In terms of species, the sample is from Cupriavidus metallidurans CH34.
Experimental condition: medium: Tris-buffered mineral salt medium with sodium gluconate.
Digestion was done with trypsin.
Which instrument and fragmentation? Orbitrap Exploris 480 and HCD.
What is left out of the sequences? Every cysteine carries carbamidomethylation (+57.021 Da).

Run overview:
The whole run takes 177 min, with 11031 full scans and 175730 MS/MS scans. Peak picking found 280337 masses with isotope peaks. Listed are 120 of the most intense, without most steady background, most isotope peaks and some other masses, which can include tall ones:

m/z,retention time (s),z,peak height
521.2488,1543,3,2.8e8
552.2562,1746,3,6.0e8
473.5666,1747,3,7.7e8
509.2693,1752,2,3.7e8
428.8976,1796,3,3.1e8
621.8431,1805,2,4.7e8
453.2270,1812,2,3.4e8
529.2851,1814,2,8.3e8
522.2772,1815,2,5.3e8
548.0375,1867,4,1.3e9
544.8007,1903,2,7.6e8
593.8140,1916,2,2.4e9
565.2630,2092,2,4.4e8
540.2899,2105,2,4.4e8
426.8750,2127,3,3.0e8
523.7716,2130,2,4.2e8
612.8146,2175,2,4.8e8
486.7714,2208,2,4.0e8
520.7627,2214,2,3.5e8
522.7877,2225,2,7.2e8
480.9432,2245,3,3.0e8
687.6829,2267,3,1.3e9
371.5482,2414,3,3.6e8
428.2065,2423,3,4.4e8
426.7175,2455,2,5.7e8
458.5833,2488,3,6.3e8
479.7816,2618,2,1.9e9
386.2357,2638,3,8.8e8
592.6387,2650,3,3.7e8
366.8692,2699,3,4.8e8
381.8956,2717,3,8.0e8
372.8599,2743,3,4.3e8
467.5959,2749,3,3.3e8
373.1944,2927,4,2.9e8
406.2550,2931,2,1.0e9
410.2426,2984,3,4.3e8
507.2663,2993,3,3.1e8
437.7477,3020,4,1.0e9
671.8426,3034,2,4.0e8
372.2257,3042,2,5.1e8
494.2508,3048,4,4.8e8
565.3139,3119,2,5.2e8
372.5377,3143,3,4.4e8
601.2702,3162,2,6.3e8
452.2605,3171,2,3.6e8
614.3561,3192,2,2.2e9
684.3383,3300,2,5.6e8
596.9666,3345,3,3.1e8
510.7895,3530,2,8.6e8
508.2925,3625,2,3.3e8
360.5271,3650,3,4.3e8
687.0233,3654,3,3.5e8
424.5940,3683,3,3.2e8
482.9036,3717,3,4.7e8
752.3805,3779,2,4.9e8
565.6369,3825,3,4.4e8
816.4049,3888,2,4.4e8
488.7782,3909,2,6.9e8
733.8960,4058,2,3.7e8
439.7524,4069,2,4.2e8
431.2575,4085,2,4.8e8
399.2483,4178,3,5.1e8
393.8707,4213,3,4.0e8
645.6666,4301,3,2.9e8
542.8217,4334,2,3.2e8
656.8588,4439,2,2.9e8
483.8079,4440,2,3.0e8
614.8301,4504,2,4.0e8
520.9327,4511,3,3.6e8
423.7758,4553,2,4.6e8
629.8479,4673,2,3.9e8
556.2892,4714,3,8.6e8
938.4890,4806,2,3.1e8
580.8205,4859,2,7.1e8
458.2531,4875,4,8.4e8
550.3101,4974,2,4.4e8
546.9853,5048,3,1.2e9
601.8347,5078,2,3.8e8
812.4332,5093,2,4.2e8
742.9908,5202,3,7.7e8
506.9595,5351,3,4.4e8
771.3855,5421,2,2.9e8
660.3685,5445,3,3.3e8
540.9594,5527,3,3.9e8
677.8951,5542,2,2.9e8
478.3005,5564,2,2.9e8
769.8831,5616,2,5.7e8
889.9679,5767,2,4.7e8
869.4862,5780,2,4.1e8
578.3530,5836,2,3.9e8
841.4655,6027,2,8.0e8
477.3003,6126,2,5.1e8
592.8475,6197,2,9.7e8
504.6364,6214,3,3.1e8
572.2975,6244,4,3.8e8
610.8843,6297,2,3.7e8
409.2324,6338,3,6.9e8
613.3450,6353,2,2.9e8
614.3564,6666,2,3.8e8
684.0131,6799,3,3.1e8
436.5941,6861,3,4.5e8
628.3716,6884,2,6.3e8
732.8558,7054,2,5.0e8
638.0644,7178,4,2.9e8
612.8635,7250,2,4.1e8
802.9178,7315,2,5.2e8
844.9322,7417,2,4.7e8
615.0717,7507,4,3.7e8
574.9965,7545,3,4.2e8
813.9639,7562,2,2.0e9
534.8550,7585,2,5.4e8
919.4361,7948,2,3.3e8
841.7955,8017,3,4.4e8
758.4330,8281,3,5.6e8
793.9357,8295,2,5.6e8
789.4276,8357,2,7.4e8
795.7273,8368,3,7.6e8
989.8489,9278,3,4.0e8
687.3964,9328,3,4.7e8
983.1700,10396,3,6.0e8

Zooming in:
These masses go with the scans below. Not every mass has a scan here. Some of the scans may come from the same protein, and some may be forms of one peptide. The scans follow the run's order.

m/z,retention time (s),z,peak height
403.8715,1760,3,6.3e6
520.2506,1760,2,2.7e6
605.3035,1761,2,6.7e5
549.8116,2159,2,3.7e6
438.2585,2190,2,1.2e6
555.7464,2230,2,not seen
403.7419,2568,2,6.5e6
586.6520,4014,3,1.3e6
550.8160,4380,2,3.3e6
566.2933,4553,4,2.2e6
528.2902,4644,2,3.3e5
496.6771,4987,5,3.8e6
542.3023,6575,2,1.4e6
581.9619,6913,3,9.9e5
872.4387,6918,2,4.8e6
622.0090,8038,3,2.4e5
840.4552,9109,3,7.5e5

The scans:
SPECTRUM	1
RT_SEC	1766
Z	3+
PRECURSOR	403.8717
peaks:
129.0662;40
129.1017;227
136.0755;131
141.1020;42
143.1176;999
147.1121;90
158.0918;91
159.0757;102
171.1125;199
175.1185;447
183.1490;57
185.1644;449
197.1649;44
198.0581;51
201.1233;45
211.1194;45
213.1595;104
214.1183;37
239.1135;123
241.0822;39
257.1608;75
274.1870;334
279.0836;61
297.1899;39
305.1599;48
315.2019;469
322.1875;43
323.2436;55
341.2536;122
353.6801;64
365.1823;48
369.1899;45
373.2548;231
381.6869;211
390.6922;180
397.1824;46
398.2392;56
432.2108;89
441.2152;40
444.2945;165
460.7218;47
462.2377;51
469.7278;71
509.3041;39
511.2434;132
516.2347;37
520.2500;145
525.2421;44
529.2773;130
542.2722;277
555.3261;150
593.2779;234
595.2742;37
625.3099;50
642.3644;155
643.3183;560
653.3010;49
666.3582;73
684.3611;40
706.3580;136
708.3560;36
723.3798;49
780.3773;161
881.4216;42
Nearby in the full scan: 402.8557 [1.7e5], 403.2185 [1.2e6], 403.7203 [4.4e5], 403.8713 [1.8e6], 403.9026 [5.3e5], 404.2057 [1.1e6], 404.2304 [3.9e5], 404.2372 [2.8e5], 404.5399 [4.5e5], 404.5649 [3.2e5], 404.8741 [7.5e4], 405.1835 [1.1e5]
Peak assignments:
  143.1176 a_2
  643.3183 y_5
  175.1185 y_1
  542.2722 y_4
  381.6869 y_6-H2O++
  171.1125 b_2
  390.6922 y_6++
  780.3773 y_6
  520.2500 y_9++
  511.2434 y_9-H2O++
  136.0755 imm(Y)
  239.1135 internal TH
  159.0757 internal TG
  158.0918 y_1-NH3
  432.2108 y_7-H2O++
  469.7278 y_8++
  625.3099 y_5-H2O
  305.1599 y_2-NH3
  460.7218 y_8-H2O++
  397.1824 internal TGTH
  201.1233 internal VT
  211.1194 internal TH-CO
  525.2421 y_4-NH3
  322.1875 y_2
  881.4216 y_7
  441.2152 y_7++
First choice: AVTGTHTGYFR (prob. 0.99)
From: Beta-lactamase (ampC, Q1LMH1)
Another precursor seems to contribute: VLMM(+15.99)PAK, charge 2, m/z 403.22; its peaks: y_1 147.1121, b_2 213.1595, y_3 315.2019, y_4 462.2377, y_5 593.2779, y_6 706.3580

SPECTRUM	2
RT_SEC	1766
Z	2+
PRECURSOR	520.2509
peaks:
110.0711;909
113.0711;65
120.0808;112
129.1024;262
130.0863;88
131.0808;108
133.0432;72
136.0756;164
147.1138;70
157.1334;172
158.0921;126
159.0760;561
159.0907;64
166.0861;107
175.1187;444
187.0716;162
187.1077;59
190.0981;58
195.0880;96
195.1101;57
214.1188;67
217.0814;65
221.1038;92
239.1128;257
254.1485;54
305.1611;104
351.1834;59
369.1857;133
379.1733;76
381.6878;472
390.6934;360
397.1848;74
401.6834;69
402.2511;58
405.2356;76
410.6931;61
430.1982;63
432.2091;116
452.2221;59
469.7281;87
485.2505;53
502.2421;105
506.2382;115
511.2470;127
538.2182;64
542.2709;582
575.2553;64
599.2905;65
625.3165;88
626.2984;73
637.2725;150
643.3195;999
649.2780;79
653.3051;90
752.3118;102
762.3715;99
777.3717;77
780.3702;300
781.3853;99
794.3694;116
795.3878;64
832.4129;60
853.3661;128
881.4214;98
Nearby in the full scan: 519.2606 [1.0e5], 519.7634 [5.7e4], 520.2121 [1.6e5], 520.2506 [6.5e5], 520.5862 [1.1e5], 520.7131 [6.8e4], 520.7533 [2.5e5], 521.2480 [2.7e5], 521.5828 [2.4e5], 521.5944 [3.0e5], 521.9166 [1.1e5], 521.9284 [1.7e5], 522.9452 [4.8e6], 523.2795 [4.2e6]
Compared with scan 1, the neutral mass is about 170.11 Da lighter. The two peak together, so the shorter may have broken off the longer in the ion source. Shared peaks include that scan's y_1, y_4, y_5, y_6, y_6++, y_7 and y_8++.
Peak assignments:
  643.3195 y_5
  110.0711 imm(H)
  542.2709 y_4
  159.0760 b_2
  381.6878 y_6-H2O++
  175.1187 y_1
  390.6934 y_6++
  780.3702 y_6
  239.1128 internal TH
  136.0756 imm(Y)
  369.1857 a_4
  511.2470 precursor-H2O++
  158.0921 y_1-NH3
  432.2091 y_7-H2O++
  120.0808 imm(F)
  131.0808 a_2
  305.1611 y_2-NH3
  762.3715 y_6-H2O
  881.4214 y_7
  221.1038 internal TH-H2O
  625.3165 y_5-H2O
  469.7281 y_8++
  379.1733 b_4-H2O
  397.1848 b_4
  626.2984 y_5-NH3
  485.2505 y_3
First choice: TGTHTGYFR (prob. 0.99)
From: Beta-lactamase (ampC, Q1LMH1)

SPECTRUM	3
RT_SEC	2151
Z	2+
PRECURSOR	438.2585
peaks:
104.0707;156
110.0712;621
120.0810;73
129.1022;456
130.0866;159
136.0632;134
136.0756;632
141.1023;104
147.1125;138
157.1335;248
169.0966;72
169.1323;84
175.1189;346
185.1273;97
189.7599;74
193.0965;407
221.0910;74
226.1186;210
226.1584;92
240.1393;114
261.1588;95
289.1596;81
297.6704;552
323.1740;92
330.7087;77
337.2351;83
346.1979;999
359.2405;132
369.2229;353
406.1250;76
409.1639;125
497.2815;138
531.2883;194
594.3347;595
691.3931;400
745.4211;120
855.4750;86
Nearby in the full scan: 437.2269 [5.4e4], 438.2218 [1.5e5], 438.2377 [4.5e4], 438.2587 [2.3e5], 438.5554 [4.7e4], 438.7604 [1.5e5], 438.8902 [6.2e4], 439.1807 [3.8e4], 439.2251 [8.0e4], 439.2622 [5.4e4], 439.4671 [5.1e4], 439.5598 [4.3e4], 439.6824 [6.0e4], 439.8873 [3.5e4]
Peak assignments:
  346.1979 y_6++
  594.3347 y_5
  297.6704 y_5++
  691.3931 y_6
  369.2229 y_3
  175.1189 y_1
  157.1335 a_2
  226.1186 internal PQ
  497.2815 y_4
  141.1023 internal AP-CO
  185.1273 b_2
  289.1596 y_5-NH3++
  169.0966 internal AP
First choice: LAPPQPPR (prob. 0.99)
From: Beta-lactamase (ampC, Q1LMH1)

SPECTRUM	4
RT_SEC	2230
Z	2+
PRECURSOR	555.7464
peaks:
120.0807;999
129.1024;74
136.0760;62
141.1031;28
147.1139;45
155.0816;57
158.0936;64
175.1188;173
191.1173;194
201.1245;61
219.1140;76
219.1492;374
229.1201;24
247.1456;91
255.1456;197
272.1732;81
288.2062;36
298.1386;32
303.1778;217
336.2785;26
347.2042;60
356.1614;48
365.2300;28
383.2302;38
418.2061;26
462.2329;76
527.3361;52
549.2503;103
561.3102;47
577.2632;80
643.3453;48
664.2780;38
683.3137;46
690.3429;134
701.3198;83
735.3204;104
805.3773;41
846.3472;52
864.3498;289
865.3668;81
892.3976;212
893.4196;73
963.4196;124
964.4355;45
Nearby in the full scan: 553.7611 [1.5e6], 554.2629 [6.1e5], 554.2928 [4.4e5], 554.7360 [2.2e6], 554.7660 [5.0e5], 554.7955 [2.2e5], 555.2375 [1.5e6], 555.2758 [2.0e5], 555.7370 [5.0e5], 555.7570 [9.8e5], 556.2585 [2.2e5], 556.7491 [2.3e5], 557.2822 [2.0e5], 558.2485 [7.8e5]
Peak assignments:
  120.0807 imm(F)
  219.1492 a_2
  864.3498 y_8
  303.1778 y_3
  175.1188 y_1
  963.4196 y_9
  735.3204 y_7
  549.2503 y_5
  247.1456 b_2
  158.0936 y_1-NH3
  201.1245 internal VE-CO
  846.3472 y_8-H2O
  664.2780 y_6
  418.2061 y_4
  229.1201 internal VE
First choice: FVEAN(+0.98)MDGAR (prob. 0.99)
From: Beta-lactamase (ampC, Q1LMH1)

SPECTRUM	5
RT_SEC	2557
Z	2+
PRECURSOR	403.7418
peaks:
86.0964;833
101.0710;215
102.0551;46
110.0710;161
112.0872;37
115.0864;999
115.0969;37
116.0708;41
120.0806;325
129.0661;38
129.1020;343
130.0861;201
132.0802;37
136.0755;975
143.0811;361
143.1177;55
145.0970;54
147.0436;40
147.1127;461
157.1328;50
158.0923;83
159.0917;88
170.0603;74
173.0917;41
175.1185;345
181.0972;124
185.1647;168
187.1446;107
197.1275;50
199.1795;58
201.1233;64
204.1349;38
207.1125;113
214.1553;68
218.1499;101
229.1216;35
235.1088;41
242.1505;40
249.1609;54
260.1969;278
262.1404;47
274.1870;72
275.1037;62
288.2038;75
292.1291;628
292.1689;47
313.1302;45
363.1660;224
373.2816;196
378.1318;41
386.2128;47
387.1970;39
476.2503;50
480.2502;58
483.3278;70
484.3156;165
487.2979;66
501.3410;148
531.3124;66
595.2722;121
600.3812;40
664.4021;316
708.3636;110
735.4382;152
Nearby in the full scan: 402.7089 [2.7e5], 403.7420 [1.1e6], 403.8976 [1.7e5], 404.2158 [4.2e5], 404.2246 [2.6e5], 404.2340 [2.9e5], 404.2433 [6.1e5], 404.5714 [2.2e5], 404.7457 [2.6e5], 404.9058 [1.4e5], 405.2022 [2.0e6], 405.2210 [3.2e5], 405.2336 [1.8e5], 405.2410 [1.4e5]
Peak assignments:
  115.0864 a_2
  136.0755 imm(Y)
  86.0964 imm(L/I)
  292.1291 internal YQ
  147.1127 y_1
  143.0811 b_2
  129.1020 y_1-H2O
  664.4021 y_5
  260.1969 y_2
  363.1660 internal AYQ
  101.0710 imm(Q)
  130.0861 y_1-NH3
  373.2816 y_3
  484.3156 y_4-NH3
  735.4382 y_6
  501.3410 y_4
  207.1125 internal AY-CO
  483.3278 y_4-H2O
  214.1553 internal QI-CO
  476.2503 internal AYQI
  235.1088 internal AY
  242.1505 internal QI
First choice: AAYQILK (prob. 0.99)
From: Beta-lactamase (ampC, Q1LMH1)

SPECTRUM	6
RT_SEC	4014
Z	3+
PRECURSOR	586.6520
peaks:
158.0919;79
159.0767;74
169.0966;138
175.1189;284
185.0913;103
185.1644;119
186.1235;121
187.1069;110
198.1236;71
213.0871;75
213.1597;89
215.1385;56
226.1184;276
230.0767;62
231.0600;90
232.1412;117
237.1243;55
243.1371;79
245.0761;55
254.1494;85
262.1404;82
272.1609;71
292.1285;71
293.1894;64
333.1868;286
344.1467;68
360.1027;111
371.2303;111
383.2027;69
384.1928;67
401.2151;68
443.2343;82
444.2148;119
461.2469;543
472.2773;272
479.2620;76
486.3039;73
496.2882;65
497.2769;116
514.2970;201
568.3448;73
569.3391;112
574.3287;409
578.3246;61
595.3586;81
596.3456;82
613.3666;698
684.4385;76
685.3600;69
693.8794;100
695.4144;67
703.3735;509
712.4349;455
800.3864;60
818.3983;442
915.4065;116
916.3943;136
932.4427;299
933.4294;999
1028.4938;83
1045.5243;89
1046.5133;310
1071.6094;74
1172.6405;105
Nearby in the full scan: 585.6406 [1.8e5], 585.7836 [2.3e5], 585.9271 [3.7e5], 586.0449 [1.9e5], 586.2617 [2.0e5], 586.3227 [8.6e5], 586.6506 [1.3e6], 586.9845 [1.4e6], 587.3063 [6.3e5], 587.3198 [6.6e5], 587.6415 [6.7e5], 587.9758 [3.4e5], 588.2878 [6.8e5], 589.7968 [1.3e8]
Peak assignments:
  175.1189 y_1
  254.1494 b_3-H2O
  158.0919 y_1-NH3
  479.2620 b_9++
  159.0767 b_2
  272.1609 b_3
  401.2151 b_8++
First choice: SAISQARSRLGPEVMR (prob. 0.50)
From: Transposase ISRme8 (tnpA, Q1LFQ5), if the peptide is right

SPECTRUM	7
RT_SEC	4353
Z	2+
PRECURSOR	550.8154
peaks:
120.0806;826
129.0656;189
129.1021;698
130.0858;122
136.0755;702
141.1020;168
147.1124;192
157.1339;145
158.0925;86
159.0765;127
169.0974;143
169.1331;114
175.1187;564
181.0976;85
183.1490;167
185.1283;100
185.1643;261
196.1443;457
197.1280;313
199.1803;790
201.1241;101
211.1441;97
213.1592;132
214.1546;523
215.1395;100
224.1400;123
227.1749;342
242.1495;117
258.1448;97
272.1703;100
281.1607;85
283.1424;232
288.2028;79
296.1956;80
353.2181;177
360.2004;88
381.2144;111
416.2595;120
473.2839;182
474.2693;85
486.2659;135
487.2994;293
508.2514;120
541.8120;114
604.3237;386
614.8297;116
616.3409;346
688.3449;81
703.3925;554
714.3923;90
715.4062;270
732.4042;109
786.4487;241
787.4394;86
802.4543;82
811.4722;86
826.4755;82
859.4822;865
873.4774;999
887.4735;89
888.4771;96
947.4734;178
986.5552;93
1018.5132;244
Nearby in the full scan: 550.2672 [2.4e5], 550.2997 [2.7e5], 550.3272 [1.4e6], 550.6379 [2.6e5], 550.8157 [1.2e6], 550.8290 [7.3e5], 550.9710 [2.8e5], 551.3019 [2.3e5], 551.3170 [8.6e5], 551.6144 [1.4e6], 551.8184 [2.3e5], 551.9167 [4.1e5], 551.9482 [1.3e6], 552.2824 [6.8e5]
Peak assignments:
  859.4822 y_8
  175.1187 y_1
  703.3925 y_6
  214.1546 a_2
  604.3237 y_5
  473.2839 y_4
  224.1400 b_2-H2O
  242.1495 b_2
  541.8120 precursor-H2O++
  381.2144 b_4-NH3
  360.2004 y_3
  158.0925 y_1-NH3
  281.1607 b_3-H2O
  802.4543 y_7
First choice: QIGVVMLANR (prob. 0.99)
From: Beta-lactamase (ampC, Q1LMH1)
Another precursor seems to contribute: LLSAVEAGLAR, charge 2, m/z 550.33; its peaks: b_2 227.1749, y_4 416.2595, y_5 487.2994, y_6 616.3409, y_7 715.4062, y_8 786.4487, y_9 873.4774

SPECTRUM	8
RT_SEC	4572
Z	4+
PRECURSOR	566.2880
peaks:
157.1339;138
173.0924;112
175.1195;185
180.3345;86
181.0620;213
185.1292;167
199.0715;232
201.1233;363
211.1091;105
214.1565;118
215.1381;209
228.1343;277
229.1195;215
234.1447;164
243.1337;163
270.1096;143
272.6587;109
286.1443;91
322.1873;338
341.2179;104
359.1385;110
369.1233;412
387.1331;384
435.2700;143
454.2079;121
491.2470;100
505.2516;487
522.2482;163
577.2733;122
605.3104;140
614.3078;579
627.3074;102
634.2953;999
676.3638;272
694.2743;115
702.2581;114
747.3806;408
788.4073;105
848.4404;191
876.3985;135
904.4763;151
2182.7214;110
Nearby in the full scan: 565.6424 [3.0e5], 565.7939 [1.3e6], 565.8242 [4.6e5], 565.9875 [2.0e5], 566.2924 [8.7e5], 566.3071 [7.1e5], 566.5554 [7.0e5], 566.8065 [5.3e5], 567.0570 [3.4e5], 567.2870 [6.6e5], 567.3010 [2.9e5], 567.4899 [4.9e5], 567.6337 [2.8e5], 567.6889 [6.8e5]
Peak assignments: none
First choice: unidentified

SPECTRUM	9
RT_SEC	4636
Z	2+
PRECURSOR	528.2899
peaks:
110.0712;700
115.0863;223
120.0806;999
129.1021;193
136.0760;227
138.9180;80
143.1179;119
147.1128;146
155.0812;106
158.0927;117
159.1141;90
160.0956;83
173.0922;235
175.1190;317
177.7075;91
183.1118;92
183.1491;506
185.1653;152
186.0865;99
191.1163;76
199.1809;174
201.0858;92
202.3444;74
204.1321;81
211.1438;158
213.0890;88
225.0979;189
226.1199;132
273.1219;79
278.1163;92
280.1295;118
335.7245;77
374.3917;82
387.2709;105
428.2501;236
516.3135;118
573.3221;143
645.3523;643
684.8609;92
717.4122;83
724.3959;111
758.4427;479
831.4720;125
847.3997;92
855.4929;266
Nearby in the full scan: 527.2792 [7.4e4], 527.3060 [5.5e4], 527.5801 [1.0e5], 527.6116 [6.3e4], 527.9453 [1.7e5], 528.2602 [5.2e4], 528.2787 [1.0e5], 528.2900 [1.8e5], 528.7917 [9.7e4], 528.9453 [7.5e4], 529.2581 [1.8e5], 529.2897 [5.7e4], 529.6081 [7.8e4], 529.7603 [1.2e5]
Peak assignments:
  645.3523 y_5
  758.4427 y_6
  175.1190 y_1
  855.4929 y_7
  428.2501 y_7++
  173.0922 a_2
  280.1295 b_3-H2O
  516.3135 y_4
  158.0927 y_1-NH3
  387.2709 y_3
  201.0858 b_2
First choice: EAPLEEVLR (prob. 0.99)
From: Transposase ISRme8 (tnpA, Q1LFQ5)

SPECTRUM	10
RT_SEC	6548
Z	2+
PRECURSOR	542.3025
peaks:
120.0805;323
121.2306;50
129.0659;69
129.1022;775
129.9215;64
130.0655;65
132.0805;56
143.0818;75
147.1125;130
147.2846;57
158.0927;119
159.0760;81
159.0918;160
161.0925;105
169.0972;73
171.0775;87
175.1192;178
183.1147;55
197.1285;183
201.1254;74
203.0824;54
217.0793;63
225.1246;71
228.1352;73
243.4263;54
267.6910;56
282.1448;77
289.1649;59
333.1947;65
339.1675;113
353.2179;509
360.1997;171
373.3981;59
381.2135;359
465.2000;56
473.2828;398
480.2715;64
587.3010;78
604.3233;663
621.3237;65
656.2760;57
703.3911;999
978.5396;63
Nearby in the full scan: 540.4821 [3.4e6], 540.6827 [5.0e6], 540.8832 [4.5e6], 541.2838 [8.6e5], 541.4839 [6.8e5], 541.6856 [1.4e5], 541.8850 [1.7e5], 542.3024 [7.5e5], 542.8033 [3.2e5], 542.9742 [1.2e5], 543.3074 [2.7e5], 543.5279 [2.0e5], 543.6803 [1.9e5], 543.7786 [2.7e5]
Relative to scan 7, this peptide measures about 17.03 Da lighter. Recurring here: that scan's y_1, y_3, y_4, y_5 and y_6. Shifted by that mass: that scan's b_2 to 225.1246.
Peak assignments:
  703.3911 y_6
  604.3233 y_5
  353.2179 a_4
  473.2828 y_4
  381.2135 b_4
  197.1285 a_2
  175.1192 y_1
  360.1997 y_3
  158.0927 y_1-NH3
  587.3010 y_5-NH3
  282.1448 b_3
  225.1246 b_2
  289.1649 y_2
First choice: (-17.03)-QIGVVMLANR (prob. 0.99)
From: Beta-lactamase (ampC, Q1LMH1)

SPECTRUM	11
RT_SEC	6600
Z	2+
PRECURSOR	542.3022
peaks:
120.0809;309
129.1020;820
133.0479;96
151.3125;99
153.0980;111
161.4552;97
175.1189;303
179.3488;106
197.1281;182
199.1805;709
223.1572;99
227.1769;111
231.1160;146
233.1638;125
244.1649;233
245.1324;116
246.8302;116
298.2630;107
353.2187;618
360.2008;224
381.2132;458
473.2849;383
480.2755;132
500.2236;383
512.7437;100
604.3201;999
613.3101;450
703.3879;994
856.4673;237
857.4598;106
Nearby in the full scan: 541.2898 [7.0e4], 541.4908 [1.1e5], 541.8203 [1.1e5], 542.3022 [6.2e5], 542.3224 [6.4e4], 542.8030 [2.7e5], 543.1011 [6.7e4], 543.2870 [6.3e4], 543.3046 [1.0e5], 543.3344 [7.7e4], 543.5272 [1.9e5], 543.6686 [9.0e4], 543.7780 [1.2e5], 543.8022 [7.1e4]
The same precursor as scan 10. Recurring here: that scan's b_4, y_1, y_3, y_4, y_5 and y_6.
Peak assignments:
  604.3201 y_5
  703.3879 y_6
  353.2187 a_4
  381.2132 b_4
  473.2849 y_4
  175.1189 y_1
  360.2008 y_3
  197.1281 a_2
  231.1160 internal VM
  480.2755 b_5
  245.1324 internal ML
First choice: (-17.03)-QIGVVMLANR (prob. 0.99)
From: Beta-lactamase (ampC, Q1LMH1)

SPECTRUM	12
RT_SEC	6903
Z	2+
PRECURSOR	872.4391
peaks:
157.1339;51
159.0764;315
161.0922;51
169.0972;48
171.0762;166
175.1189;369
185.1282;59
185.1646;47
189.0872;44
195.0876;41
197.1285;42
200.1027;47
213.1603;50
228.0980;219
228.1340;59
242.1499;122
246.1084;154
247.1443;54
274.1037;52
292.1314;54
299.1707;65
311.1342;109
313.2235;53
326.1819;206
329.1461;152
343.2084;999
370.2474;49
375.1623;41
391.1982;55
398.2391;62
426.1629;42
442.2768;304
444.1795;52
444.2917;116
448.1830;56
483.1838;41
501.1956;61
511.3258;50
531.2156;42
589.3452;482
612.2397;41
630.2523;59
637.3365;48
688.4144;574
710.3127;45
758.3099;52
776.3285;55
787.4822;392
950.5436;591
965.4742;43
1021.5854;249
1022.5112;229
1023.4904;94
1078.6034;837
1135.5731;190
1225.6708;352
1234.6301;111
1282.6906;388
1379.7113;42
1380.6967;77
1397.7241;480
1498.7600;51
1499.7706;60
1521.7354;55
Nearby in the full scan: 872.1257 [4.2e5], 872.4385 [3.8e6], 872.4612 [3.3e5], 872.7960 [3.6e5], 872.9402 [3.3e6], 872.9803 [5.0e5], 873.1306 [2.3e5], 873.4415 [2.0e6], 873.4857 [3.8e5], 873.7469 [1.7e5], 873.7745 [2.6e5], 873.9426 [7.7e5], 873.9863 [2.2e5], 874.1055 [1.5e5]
Peak assignments:
  343.2084 y_3
  1078.6034 y_10
  950.5436 y_8
  688.4144 y_6
  589.3452 y_5
  1397.7241 y_13
  787.4822 y_7
  1282.6906 y_12
  175.1189 y_1
  1225.6708 y_11
  159.0764 b_2
  442.2768 y_4
  1021.5854 y_9
  228.0980 b_3-H2O
  326.1819 y_3-NH3
  171.0762 internal ST-H2O
  246.1084 b_3
  329.1461 b_4-H2O
  1380.6967 y_13-NH3
  501.1956 b_6-H2O
  1499.7706 y_14 isotope
  391.1982 internal GAYV
  292.1314 internal GAY
  247.1443 internal VF
  274.1037 internal TN(+0.98)G
  1498.7600 y_14
  161.0922 internal ST-CO
  169.0972 internal PA
  189.0872 internal ST
  197.1285 internal VP
First choice: TGSTN(+0.98)GFGAYVVFVPAR (prob. 0.99)
From: Beta-lactamase (ampC, Q1LMH1)

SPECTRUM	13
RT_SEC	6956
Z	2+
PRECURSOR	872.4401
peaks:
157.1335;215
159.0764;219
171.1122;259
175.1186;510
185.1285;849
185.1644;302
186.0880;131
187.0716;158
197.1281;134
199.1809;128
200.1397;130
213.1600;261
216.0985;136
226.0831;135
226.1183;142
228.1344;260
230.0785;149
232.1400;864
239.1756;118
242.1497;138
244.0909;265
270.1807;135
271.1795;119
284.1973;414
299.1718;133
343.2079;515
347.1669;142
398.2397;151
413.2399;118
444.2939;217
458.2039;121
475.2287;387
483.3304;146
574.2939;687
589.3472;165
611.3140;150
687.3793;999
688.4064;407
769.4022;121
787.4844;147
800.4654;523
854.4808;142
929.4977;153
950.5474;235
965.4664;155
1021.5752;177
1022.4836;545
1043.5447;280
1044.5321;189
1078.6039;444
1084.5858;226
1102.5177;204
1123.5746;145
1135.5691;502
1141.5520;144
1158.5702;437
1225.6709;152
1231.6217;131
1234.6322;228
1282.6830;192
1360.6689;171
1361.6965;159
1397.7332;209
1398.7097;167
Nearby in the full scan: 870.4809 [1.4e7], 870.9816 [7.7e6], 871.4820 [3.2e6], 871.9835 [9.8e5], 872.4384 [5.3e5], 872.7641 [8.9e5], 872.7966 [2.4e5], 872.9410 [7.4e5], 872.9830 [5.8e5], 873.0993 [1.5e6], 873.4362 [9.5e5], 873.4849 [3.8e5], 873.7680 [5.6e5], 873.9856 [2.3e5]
Same precursor as scan 12. Recurring here: that scan's y_6, y_7, y_8, y_9, y_10, y_11, y_12 and y_13.
Peak assignments:
  343.2079 y_3
  175.1186 y_1
  1078.6039 y_10
  688.4064 y_6
  950.5474 y_8
  159.0764 b_2
  1397.7332 y_13
  1282.6830 y_12
  1021.5752 y_9
  589.3472 y_5
  1225.6709 y_11
  787.4844 y_7
First choice: TGSTN(+0.98)GFGAYVVFVPAR (prob. 0.90)
From: Beta-lactamase (ampC, Q1LMH1)

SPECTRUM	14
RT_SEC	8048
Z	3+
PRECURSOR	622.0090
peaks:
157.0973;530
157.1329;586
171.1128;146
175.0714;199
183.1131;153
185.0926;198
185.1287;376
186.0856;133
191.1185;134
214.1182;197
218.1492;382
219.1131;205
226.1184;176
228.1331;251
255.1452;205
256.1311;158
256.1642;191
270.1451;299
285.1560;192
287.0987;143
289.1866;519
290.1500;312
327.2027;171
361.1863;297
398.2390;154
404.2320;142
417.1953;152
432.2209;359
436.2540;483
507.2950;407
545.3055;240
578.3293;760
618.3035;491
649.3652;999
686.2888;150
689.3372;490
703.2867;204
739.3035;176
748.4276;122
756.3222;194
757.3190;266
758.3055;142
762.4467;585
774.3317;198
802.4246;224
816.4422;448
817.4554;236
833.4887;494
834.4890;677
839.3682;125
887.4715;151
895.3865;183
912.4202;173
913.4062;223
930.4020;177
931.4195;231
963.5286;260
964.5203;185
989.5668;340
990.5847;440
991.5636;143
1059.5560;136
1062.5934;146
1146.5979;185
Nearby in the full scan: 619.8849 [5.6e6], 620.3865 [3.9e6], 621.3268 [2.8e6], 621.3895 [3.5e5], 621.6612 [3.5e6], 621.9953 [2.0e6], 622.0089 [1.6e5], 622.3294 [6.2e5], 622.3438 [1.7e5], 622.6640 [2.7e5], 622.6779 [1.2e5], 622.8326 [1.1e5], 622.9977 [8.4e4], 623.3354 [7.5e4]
Peak assignments:
  618.3035 y_5
  689.3372 y_6
  963.5286 b_10
  817.4554 b_8-H2O
  802.4246 y_7
  255.1452 y_2-NH3
  1062.5934 b_11
  748.4276 b_7
First choice: VDVAHLISAGVLASVCPR (prob. 0.90)
From: Transposase ISRme8 (tnpA, Q1LFQ5)

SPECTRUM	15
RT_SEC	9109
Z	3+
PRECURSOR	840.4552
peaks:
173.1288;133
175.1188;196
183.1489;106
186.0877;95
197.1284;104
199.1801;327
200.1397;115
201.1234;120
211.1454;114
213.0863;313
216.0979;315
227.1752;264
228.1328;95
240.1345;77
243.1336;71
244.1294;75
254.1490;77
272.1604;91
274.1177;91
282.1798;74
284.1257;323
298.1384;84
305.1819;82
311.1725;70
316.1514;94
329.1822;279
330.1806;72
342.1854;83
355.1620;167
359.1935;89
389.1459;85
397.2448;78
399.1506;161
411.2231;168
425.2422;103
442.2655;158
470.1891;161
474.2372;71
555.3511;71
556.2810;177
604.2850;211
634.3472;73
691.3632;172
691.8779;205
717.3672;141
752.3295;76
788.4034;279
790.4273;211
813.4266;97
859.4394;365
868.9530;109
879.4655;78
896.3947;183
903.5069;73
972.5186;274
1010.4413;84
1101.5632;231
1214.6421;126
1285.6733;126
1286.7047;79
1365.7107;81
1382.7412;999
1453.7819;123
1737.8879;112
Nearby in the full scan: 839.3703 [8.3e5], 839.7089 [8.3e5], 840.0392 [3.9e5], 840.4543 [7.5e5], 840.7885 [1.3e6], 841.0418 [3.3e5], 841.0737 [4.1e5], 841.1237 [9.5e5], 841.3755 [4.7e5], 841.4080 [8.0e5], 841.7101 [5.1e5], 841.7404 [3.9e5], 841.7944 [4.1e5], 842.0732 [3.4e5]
Peak assignments:
  1382.7412 y_12
  859.4394 y_7
  199.1801 a_2
  284.1257 internal PDA
  216.0979 internal TN
  213.0863 internal DP
  788.4034 y_6
  329.1822 internal LTN
  972.5186 y_8
  227.1752 b_2
  1101.5632 y_9
  604.2850 y_4
  691.8779 y_12++
  175.1188 y_1
  411.2231 internal PALE
  355.1620 internal PDAA
  399.1506 internal DPDA
  442.2655 b_4
  717.3672 y_5
  1285.6733 y_11
  1214.6421 y_10
  1453.7819 y_13
  200.1397 internal NL-CO
  868.9530 y_16++
  425.2422 b_4-NH3
  228.1328 internal NL
  359.1935 y_5++
  1365.7107 y_12-NH3
  240.1345 internal AAP
  282.1798 internal PAL
  634.3472 y_11-H2O++
  243.1336 internal LE
  555.3511 b_5
  311.1725 internal AAPA
First choice: LLTNLLDPDAAPALELAALYHER (prob. 0.99)
From: Transposase ISRme8 (tnpA, Q1LFQ5)

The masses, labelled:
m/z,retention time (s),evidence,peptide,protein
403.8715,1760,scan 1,AVTGTHTGYFR,ampC
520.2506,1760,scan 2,TGTHTGYFR,ampC
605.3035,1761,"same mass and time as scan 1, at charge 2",AVTGTHTGYFR,ampC
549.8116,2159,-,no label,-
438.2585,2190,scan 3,LAPPQPPR,ampC
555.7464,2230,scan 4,FVEAN(+0.98)MDGAR,ampC
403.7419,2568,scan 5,AAYQILK,ampC
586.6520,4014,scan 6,SAISQARSRLGPEVMR (only a guess),"tnpA, if the peptide is right"
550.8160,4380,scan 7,QIGVVMLANR,ampC
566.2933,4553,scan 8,no label,-
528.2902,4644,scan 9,EAPLEEVLR,tnpA
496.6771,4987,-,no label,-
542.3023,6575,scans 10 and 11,(-17.03)-QIGVVMLANR,ampC
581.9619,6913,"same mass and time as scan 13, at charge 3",TGSTN(+0.98)GFGAYVVFVPAR,ampC
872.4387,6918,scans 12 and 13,TGSTN(+0.98)GFGAYVVFVPAR,ampC
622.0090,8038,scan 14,VDVAHLISAGVLASVCPR,tnpA
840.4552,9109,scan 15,LLTNLLDPDAAPALELAALYHER,tnpA

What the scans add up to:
- Scans 1, 2, 3, 4, 5, 7, 10, 11, 12 and 13: 7 peptides of Beta-lactamase (ampC, Q1LMH1). These scans cover residues 262-271, 279-289, 328-335, 343-369 and 379-385 of its 390 residues.
- Scans 9, 14 and 15: 3 peptides of Transposase ISRme8 (tnpA, Q1LFQ5). These scans cover residues 15-32, 69-77 and 298-320 of its 402 residues. Scan 6 may belong here too.